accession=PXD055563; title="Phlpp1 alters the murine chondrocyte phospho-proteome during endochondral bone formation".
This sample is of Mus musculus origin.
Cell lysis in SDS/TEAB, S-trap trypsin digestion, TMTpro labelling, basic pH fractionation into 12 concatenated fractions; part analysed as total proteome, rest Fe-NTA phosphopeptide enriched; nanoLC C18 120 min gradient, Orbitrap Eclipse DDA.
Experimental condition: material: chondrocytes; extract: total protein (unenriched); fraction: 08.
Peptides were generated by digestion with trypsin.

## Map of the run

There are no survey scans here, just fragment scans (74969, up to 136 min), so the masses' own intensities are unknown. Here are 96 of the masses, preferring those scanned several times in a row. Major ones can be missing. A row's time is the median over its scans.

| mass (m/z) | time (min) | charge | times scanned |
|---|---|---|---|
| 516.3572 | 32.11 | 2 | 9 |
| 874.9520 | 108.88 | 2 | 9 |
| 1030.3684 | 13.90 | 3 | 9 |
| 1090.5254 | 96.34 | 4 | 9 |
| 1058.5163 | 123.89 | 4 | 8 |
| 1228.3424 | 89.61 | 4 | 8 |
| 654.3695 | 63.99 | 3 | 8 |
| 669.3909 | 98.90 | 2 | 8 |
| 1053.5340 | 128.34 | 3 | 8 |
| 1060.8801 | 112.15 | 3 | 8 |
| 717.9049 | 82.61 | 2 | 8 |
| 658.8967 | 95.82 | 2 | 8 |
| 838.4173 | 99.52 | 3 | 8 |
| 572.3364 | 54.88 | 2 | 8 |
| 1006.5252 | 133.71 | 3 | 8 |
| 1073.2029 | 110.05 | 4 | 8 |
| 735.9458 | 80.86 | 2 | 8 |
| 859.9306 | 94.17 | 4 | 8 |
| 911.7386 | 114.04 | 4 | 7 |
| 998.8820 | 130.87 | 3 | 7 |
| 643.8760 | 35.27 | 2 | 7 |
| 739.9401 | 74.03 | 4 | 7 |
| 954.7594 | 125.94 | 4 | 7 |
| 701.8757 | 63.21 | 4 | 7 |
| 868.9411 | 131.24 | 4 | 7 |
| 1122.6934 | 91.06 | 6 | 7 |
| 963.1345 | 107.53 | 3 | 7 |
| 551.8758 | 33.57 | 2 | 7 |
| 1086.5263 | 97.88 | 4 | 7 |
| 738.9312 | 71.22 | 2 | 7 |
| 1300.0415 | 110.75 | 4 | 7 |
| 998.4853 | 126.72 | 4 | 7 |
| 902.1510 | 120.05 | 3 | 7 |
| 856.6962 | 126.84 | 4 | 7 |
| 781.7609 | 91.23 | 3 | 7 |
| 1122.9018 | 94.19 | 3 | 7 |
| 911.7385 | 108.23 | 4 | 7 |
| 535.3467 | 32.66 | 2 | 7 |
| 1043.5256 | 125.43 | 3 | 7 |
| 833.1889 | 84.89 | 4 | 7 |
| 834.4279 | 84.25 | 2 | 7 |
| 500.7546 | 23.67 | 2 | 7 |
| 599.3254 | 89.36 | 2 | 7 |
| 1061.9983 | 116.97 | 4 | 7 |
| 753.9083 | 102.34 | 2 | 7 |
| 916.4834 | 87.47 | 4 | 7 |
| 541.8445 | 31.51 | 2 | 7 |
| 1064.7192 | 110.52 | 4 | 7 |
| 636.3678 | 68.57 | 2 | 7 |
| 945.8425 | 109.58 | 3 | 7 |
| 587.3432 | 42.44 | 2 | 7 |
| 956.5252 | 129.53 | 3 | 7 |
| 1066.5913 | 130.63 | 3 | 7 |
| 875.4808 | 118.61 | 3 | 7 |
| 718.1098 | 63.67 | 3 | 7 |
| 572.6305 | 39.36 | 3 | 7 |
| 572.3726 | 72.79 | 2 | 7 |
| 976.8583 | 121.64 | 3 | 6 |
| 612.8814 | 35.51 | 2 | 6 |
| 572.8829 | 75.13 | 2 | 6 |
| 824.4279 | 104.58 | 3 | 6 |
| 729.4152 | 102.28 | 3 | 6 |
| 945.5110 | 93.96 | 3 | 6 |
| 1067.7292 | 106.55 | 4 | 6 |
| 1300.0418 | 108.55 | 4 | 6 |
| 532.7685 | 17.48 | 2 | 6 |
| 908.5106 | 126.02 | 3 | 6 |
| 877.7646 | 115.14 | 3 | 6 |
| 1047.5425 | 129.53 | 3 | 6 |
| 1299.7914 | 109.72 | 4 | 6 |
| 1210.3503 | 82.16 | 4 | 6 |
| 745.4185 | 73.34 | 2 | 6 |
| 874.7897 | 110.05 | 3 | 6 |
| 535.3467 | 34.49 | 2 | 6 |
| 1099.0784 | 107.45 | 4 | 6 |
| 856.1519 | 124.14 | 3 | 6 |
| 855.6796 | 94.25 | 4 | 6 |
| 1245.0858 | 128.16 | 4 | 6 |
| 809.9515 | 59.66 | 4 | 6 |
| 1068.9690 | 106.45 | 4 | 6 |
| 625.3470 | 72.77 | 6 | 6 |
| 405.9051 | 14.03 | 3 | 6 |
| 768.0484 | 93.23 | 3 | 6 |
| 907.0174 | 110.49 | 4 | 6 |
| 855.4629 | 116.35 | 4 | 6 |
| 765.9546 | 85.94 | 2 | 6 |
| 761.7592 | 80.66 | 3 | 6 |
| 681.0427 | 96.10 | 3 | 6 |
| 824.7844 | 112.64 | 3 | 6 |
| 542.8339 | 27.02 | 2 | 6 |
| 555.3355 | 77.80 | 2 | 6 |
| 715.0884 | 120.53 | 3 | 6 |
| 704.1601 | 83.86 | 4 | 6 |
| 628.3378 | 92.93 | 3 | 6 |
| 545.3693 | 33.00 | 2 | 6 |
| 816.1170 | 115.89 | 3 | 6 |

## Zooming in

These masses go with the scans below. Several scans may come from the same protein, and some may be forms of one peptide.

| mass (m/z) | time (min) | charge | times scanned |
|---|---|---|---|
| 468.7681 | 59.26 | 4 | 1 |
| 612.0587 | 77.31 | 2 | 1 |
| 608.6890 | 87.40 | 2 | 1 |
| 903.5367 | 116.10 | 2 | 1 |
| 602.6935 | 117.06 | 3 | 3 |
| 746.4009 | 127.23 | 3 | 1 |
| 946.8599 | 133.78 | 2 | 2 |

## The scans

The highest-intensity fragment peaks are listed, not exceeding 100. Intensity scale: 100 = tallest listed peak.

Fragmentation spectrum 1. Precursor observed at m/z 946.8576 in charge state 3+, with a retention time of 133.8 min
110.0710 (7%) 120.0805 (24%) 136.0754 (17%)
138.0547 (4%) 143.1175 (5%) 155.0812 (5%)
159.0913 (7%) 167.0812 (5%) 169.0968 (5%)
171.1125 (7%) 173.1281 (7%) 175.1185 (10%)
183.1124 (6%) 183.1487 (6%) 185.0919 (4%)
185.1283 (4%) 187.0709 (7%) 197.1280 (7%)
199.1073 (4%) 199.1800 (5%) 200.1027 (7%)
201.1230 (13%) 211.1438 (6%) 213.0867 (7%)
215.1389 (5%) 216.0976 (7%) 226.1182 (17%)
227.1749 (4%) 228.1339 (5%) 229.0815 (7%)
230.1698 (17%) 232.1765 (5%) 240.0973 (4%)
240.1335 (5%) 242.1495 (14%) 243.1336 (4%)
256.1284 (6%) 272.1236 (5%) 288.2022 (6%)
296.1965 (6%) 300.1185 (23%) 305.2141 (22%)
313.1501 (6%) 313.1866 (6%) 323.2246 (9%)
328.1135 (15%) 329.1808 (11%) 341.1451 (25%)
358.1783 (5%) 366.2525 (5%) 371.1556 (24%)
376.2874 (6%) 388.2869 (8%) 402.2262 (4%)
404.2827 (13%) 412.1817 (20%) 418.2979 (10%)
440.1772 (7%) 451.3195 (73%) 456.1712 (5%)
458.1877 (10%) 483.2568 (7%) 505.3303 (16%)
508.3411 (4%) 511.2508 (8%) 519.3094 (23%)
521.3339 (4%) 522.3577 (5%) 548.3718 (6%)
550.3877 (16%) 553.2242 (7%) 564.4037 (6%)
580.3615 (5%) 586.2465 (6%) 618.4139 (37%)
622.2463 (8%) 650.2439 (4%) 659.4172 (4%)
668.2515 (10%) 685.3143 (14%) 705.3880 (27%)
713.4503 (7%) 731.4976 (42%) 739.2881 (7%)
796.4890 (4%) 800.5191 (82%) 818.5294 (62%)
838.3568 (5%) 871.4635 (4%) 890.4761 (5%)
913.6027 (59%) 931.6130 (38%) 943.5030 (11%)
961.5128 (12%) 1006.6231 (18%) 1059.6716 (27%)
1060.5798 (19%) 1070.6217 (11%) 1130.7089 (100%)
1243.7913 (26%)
Putative peptide: (+304.21)-TVLLSLQALLAAAEPDDPQDAVVAN
Match confidence: moderate, 80%
Next best: -
Interpreted peaks:
m/z 505.3303: b2
m/z 618.4139: b3
m/z 731.4976: b4
m/z 818.5294: b5
m/z 931.6130: b6
m/z 1059.6716: b7
m/z 1130.7089: b8
m/z 1243.7913: b9
m/z 187.0709: y2-NH3
m/z 800.5191: b5-H2O
m/z 913.6027: b6-H2O
m/z 272.1236: AAE internal
m/z 313.1866: LQA internal
m/z 328.1135: PDD internal
m/z 329.1808: SLQ internal
m/z 341.1451: DPQ internal
m/z 412.1817: PQDA internal
m/z 456.1712: DDPQ internal
m/z 511.2508: PQDAV internal
m/z 553.2242: PDDPQ internal
m/z 668.2515: PDDPQD internal
m/z 305.2141: intact tag

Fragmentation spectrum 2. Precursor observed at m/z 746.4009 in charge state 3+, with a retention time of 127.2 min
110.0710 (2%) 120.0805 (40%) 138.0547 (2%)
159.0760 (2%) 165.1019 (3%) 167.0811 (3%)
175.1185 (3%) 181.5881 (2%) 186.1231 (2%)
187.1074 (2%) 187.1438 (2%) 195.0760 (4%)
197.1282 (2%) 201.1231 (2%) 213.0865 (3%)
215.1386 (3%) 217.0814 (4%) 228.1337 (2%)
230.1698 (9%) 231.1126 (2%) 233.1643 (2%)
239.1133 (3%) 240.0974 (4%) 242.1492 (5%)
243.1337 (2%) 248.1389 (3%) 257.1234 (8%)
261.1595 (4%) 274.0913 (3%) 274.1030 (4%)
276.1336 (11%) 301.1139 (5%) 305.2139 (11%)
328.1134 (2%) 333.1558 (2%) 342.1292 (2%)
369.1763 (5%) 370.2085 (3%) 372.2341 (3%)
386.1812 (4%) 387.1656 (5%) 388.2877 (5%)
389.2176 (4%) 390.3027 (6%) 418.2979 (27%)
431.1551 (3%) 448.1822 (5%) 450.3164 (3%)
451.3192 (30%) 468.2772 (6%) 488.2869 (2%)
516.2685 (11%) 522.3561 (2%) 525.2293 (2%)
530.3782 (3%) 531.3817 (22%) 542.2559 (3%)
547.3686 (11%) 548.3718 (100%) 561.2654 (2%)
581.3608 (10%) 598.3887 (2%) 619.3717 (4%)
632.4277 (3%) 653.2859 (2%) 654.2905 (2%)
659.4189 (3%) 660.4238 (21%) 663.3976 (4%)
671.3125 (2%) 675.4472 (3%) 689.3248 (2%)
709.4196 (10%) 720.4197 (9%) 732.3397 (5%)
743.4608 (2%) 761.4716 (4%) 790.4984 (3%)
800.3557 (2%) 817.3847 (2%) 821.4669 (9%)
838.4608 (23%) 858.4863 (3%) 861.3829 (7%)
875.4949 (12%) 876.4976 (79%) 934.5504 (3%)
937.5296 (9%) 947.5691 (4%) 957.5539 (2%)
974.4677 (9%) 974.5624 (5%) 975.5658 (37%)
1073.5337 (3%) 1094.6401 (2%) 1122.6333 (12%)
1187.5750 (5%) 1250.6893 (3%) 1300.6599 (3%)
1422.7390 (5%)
Putative peptide: (+304.21)-YLQEVINVLETDGHFR
Match confidence: very high, 99%
Next best: -
Interpreted peaks:
m/z 175.1185: y1
m/z 516.2685: y4
m/z 732.3397: y6
m/z 861.3829: y7
m/z 974.4677: y8
m/z 1073.5337: y9
m/z 1187.5750: y10
m/z 1300.6599: y11
m/z 468.2772: b1
m/z 581.3608: b2
m/z 709.4196: b3
m/z 838.4608: b4
m/z 937.5296: b5
m/z 110.0710: imm H
m/z 120.0805: imm F
m/z 305.2139: intact tag

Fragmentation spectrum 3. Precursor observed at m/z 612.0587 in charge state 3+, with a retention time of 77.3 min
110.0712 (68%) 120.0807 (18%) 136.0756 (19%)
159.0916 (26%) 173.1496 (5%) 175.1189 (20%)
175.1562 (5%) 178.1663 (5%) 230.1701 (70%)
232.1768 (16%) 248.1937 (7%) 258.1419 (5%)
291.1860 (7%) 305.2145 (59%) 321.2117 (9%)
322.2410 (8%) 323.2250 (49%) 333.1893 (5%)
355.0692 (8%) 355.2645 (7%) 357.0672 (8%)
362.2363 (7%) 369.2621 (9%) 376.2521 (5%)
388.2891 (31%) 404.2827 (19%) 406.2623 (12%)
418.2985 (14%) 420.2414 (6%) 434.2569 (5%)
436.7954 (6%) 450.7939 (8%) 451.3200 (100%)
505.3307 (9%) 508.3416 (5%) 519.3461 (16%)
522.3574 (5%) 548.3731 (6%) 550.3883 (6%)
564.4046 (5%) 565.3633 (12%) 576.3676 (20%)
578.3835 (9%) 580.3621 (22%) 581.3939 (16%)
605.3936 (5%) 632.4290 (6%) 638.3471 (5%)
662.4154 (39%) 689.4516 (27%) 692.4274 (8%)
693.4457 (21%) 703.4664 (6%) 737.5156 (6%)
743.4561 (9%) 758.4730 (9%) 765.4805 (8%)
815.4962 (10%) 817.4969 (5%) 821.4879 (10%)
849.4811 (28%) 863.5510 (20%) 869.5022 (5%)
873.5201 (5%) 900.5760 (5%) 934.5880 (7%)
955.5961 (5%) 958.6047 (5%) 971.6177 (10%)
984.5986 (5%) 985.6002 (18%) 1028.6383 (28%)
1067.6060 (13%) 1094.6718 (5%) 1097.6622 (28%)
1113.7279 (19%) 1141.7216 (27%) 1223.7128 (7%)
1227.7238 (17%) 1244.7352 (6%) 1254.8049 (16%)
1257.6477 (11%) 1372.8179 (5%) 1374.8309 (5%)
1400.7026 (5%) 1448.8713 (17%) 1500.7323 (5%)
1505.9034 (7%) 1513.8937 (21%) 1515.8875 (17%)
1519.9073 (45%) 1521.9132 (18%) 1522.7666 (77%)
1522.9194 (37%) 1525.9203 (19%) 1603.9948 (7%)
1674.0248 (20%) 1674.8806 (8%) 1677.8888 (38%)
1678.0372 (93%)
Putative peptide: (+304.21)-K(+304.21)YAGLLEK(+304.21)
Match confidence: very high, 99%
Next best: -
Interpreted peaks:
m/z 451.3200: y1
m/z 580.3621: y2
m/z 693.4457: y3
m/z 863.5510: y5
m/z 934.5880: y6
m/z 737.5156: b1
m/z 369.2621: b1^2
m/z 900.5760: b2
m/z 450.7939: b2^2
m/z 971.6177: b3
m/z 1028.6383: b4
m/z 1141.7216: b5
m/z 1254.8049: b6
m/z 692.4274: b7^2
m/z 1113.7279: a5
m/z 136.0756: imm Y
m/z 305.2145: intact tag

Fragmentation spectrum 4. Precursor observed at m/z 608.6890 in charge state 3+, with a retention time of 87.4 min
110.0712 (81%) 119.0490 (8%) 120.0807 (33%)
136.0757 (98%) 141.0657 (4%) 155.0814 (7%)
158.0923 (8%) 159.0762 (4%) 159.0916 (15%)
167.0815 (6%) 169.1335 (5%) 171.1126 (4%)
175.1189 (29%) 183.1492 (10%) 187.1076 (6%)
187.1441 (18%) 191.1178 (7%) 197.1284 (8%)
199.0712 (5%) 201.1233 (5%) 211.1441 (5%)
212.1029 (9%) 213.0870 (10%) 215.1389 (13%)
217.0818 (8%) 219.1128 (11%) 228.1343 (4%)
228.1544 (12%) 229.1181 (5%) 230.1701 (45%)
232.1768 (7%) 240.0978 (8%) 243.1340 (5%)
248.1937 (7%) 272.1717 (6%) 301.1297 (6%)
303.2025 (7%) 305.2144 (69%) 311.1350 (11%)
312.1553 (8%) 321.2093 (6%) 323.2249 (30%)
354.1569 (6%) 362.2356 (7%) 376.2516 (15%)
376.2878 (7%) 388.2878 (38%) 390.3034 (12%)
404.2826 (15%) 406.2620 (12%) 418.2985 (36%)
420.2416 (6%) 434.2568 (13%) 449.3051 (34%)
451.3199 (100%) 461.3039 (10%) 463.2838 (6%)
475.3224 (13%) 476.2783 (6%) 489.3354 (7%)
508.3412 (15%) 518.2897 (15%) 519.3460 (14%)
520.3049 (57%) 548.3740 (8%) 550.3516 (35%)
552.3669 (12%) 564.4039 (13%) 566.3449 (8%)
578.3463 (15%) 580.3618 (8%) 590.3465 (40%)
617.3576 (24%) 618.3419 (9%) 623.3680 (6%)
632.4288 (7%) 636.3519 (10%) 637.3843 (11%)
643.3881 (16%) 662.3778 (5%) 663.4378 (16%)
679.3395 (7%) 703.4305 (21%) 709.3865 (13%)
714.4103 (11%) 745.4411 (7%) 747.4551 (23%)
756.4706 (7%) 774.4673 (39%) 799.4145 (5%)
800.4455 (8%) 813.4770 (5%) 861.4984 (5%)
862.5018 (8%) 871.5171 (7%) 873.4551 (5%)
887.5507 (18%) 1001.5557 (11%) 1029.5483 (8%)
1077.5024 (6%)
Putative peptide: (+304.21)-VADIALHYADK(+304.21)
Match confidence: very high, 99%
Next best: -
Interpreted peaks:
m/z 451.3199: y1
m/z 566.3449: y2
m/z 637.3843: y3
m/z 800.4455: y4
m/z 404.2826: b1
m/z 475.3224: b2
m/z 590.3465: b3
m/z 703.4305: b4
m/z 774.4673: b5
m/z 887.5507: b6
m/z 376.2878: a1
m/z 110.0712: imm H
m/z 136.0757: imm Y
m/z 305.2144: intact tag

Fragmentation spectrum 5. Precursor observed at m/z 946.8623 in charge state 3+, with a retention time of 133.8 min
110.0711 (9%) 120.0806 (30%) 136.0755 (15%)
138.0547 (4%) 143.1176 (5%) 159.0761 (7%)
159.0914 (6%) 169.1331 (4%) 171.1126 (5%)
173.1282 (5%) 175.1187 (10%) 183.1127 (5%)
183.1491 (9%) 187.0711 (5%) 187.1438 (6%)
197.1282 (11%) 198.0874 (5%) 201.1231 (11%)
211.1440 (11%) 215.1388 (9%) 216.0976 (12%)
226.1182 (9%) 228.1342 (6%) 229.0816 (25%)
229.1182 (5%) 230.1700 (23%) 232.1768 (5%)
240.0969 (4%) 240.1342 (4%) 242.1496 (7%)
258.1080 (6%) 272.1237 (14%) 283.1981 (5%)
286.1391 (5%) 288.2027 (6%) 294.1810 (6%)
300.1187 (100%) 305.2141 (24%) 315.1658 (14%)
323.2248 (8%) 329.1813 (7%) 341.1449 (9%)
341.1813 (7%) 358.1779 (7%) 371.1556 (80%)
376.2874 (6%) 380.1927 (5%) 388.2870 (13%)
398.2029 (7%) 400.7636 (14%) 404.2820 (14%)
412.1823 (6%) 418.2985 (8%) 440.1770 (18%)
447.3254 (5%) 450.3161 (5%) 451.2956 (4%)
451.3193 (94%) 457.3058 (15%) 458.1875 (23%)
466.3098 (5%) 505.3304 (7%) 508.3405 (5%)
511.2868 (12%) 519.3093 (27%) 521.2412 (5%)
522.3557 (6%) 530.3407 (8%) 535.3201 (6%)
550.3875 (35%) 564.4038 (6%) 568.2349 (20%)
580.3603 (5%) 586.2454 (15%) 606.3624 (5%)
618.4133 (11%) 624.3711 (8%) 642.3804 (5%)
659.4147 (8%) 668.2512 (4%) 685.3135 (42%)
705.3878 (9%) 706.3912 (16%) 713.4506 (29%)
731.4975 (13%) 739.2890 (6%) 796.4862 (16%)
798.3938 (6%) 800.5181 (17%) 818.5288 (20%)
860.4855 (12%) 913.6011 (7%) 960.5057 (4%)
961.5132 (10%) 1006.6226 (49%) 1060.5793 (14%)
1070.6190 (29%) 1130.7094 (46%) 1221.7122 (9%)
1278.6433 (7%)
Putative peptide: (+304.21)-TVLLSLQALLAAAEPDDPQDAVVAN
Match confidence: low, 60%
Next best: -
Interpreted peaks:
m/z 505.3304: b2
m/z 618.4133: b3
m/z 731.4975: b4
m/z 818.5288: b5
m/z 1130.7094: b8
m/z 187.0711: y2-NH3
m/z 286.1391: y3-NH3
m/z 800.5181: b5-H2O
m/z 913.6011: b6-H2O
m/z 305.2141: intact tag

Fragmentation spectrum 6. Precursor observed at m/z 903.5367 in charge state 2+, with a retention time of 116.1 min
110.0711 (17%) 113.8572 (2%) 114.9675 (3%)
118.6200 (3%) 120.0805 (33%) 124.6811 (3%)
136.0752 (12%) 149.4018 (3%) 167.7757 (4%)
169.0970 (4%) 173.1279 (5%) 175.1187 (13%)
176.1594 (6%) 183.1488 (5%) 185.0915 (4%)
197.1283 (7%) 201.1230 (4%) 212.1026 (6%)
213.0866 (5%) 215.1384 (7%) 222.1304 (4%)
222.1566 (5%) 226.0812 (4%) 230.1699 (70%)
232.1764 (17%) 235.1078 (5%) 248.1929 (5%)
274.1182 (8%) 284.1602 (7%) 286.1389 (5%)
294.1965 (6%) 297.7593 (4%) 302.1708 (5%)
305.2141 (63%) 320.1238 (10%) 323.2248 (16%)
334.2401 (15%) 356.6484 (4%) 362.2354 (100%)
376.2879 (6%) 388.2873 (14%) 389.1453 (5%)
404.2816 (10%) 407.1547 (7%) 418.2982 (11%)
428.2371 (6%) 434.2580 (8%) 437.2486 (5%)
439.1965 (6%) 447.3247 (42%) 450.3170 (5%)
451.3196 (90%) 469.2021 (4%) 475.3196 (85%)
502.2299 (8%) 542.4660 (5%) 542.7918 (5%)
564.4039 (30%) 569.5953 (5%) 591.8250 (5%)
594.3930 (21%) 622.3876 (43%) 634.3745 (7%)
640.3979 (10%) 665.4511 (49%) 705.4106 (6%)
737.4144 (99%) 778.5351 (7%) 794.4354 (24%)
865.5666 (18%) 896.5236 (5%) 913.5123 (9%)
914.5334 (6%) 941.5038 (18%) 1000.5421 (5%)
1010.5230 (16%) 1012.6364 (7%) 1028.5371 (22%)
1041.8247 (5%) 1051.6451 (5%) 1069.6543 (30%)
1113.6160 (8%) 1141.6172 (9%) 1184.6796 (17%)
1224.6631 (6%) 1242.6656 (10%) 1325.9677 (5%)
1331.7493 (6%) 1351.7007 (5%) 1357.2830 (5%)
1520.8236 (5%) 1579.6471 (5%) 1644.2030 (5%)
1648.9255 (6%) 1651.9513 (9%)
Putative peptide: (+304.21)-GIFN(+0.98)GFSITLK(+304.21)
Match confidence: very high, 99%
Next best: -
Interpreted peaks:
m/z 451.3196: y1
m/z 564.4039: y2
m/z 665.4511: y3
m/z 778.5351: y4
m/z 865.5666: y5
m/z 1012.6364: y6
m/z 1069.6543: y7
m/z 1184.6796: y8
m/z 1331.7493: y9
m/z 362.2354: b1
m/z 475.3196: b2
m/z 622.3876: b3
m/z 737.4144: b4
m/z 794.4354: b5
m/z 941.5038: b6
m/z 1028.5371: b7
m/z 1141.6172: b8
m/z 1242.6656: b9
m/z 1051.6451: y7-H2O
m/z 1010.5230: b7-H2O
m/z 1224.6631: b9-H2O
m/z 334.2401: a1
m/z 447.3247: a2
m/z 594.3930: a3
m/z 913.5123: a6
m/z 1000.5421: a7
m/z 173.1279: SI-CO internal
m/z 197.1283: IT-H2O internal
m/z 201.1230: SI internal
m/z 215.1384: IT internal
m/z 235.1078: FS internal
m/z 284.1602: SIT-H2O internal
m/z 302.1708: SIT internal
m/z 320.1238: FN(+0.98)G internal
m/z 407.1547: N(+0.98)GFS internal
m/z 120.0805: imm F
m/z 305.2141: intact tag

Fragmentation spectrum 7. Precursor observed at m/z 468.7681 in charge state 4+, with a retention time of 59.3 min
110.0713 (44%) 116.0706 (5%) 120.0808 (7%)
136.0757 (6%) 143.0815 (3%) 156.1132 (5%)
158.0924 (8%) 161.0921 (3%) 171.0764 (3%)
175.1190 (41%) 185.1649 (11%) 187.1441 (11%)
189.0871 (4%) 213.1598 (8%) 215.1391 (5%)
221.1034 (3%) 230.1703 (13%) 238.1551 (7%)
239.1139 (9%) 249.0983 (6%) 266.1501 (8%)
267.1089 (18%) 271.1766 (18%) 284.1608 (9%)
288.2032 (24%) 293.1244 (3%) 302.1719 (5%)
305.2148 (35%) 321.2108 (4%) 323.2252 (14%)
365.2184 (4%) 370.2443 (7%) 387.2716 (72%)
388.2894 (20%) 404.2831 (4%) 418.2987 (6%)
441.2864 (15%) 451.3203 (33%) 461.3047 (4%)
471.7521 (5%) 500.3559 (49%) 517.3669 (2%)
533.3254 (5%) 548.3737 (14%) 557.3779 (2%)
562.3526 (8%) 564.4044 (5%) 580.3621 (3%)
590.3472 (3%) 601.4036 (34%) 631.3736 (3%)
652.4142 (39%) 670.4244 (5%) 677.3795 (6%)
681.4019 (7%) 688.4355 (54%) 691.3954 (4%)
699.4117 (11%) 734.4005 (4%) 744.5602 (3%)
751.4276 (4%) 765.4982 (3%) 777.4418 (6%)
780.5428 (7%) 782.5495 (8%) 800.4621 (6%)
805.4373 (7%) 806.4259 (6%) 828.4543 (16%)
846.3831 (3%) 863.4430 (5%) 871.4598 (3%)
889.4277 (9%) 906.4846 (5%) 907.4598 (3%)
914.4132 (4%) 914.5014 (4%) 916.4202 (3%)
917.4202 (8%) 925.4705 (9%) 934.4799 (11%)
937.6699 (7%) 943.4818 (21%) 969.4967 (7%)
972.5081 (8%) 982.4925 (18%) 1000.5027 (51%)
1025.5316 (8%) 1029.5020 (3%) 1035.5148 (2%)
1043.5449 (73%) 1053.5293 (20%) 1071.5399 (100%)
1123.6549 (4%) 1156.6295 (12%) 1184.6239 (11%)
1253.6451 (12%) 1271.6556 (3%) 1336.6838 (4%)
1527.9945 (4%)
Putative peptide: HEK(+304.21)EDGAISTIVLR
Match confidence: very high, 99%
Next best: -
Interpreted peaks:
m/z 175.1190: y1
m/z 288.2032: y2
m/z 387.2716: y3
m/z 500.3559: y4
m/z 601.4036: y5
m/z 688.4355: y6
m/z 267.1089: b2
m/z 699.4117: b3
m/z 828.4543: b4
m/z 943.4818: b5
m/z 1000.5027: b6
m/z 1071.5399: b7
m/z 1184.6239: b8
m/z 1271.6556: b9
m/z 158.0924: y1-NH3
m/z 271.1766: y2-NH3
m/z 370.2443: y3-NH3
m/z 670.4244: y6-H2O
m/z 1156.6295: y11-NH3
m/z 249.0983: b2-H2O
m/z 681.4019: b3-H2O
m/z 925.4705: b5-H2O
m/z 982.4925: b6-H2O
m/z 1053.5293: b7-H2O
m/z 1253.6451: b9-H2O
m/z 239.1139: a2
m/z 800.4621: a4
m/z 972.5081: a6
m/z 1043.5449: a7
m/z 161.0921: ST-CO internal
m/z 171.0764: ST-H2O internal
m/z 185.1649: IV-CO internal
m/z 187.1441: TI-CO internal
m/z 189.0871: ST internal
m/z 213.1598: IV internal
m/z 215.1391: TI internal
m/z 284.1608: IST-H2O internal
m/z 302.1719: IST internal
m/z 562.3526: EK(+304.21) internal
m/z 677.3795: K(+304.21)ED internal
m/z 691.3954: EK(+304.21)E internal
m/z 734.4005: K(+304.21)EDG internal
m/z 806.4259: EK(+304.21)ED internal
m/z 110.0713: imm H
m/z 305.2148: intact tag

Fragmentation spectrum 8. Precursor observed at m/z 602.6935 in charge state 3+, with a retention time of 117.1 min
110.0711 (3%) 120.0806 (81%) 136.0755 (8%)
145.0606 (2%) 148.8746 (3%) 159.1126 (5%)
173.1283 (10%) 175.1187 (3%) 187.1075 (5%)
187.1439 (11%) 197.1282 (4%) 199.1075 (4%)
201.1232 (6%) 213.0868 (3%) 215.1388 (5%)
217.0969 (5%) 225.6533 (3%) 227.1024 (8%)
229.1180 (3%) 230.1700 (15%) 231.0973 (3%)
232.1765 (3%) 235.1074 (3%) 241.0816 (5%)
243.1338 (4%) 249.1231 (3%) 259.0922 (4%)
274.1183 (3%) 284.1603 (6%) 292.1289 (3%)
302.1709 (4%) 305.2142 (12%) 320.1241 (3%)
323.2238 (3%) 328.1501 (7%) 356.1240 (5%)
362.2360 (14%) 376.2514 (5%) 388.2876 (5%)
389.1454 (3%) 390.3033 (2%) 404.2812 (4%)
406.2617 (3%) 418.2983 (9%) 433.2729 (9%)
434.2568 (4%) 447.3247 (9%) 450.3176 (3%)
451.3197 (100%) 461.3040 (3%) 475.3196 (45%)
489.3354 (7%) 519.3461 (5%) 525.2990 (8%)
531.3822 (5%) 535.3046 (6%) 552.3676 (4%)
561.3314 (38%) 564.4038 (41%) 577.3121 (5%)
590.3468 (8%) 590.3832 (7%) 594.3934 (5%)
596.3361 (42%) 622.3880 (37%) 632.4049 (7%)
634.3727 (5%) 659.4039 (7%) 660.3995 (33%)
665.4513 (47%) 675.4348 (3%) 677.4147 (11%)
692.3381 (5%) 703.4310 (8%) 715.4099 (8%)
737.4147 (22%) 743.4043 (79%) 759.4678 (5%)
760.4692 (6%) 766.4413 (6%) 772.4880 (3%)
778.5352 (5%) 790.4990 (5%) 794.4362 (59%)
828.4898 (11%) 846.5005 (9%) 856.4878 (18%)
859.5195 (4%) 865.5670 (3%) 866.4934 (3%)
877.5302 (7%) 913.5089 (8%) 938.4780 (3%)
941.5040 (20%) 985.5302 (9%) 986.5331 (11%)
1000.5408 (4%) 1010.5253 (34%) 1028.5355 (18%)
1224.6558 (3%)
Same neutral mass as scan 6, in a different charge state. Shared peaks include scan 6's b5, b6, b7, y1, y2, y3, y4 and y5.
Putative peptide: (+304.21)-GIFN(+0.98)GFSITLK(+304.21)
Match confidence: very high, 99%
Next best: -
Interpreted peaks:
m/z 451.3197: y1
m/z 564.4038: y2
m/z 665.4513: y3
m/z 778.5352: y4
m/z 865.5670: y5
m/z 362.2360: b1
m/z 475.3196: b2
m/z 622.3880: b3
m/z 737.4147: b4
m/z 794.4362: b5
m/z 941.5040: b6
m/z 1028.5355: b7
m/z 1010.5253: b7-H2O
m/z 1224.6558: b9-H2O
m/z 447.3247: a2
m/z 594.3934: a3
m/z 766.4413: a5
m/z 913.5089: a6
m/z 1000.5408: a7
m/z 173.1283: SI-CO internal
m/z 187.1439: IT-CO internal
m/z 197.1282: IT-H2O internal
m/z 201.1232: SI internal
m/z 215.1388: IT internal
m/z 217.0969: FS-H2O internal
m/z 235.1074: FS internal
m/z 274.1183: GFS-H2O internal
m/z 284.1603: SIT-H2O internal
m/z 292.1289: GFS internal
m/z 302.1709: SIT internal
m/z 320.1241: FN(+0.98)G internal
m/z 120.0806: imm F
m/z 305.2142: intact tag

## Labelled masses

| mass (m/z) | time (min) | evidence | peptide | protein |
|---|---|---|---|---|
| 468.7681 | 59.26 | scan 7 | HEK(+304.21)EDGAISTIVLR | Cct8 |
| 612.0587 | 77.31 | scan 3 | (+304.21)-K(+304.21)YAGLLEK(+304.21) | Pafah1b1 |
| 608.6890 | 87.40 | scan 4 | (+304.21)-VADIALHYADK(+304.21) | Cct8 (or a close relative) |
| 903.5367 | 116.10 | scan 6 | (+304.21)-GIFN(+0.98)GFSITLK(+304.21) | Slc25a3 |
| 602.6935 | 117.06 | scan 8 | (+304.21)-GIFN(+0.98)GFSITLK(+304.21) | Slc25a3 |
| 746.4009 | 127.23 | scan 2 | (+304.21)-YLQEVINVLETDGHFR | Nucb1 |
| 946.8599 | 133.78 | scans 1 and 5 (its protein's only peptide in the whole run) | (+304.21)-TVLLSLQALLAAAEPDDPQDAVVAN (uncertain) | Ube2k, if the peptide is right (rests on one peptide) |

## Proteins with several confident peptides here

- Scans 4 and 7: 2 peptides of T-complex protein 1 subunit theta (Cct8, P42932). These scans cover residues 297-307 and 365-378 of its 548 residues. 1 of the peptides could also come from a close relative.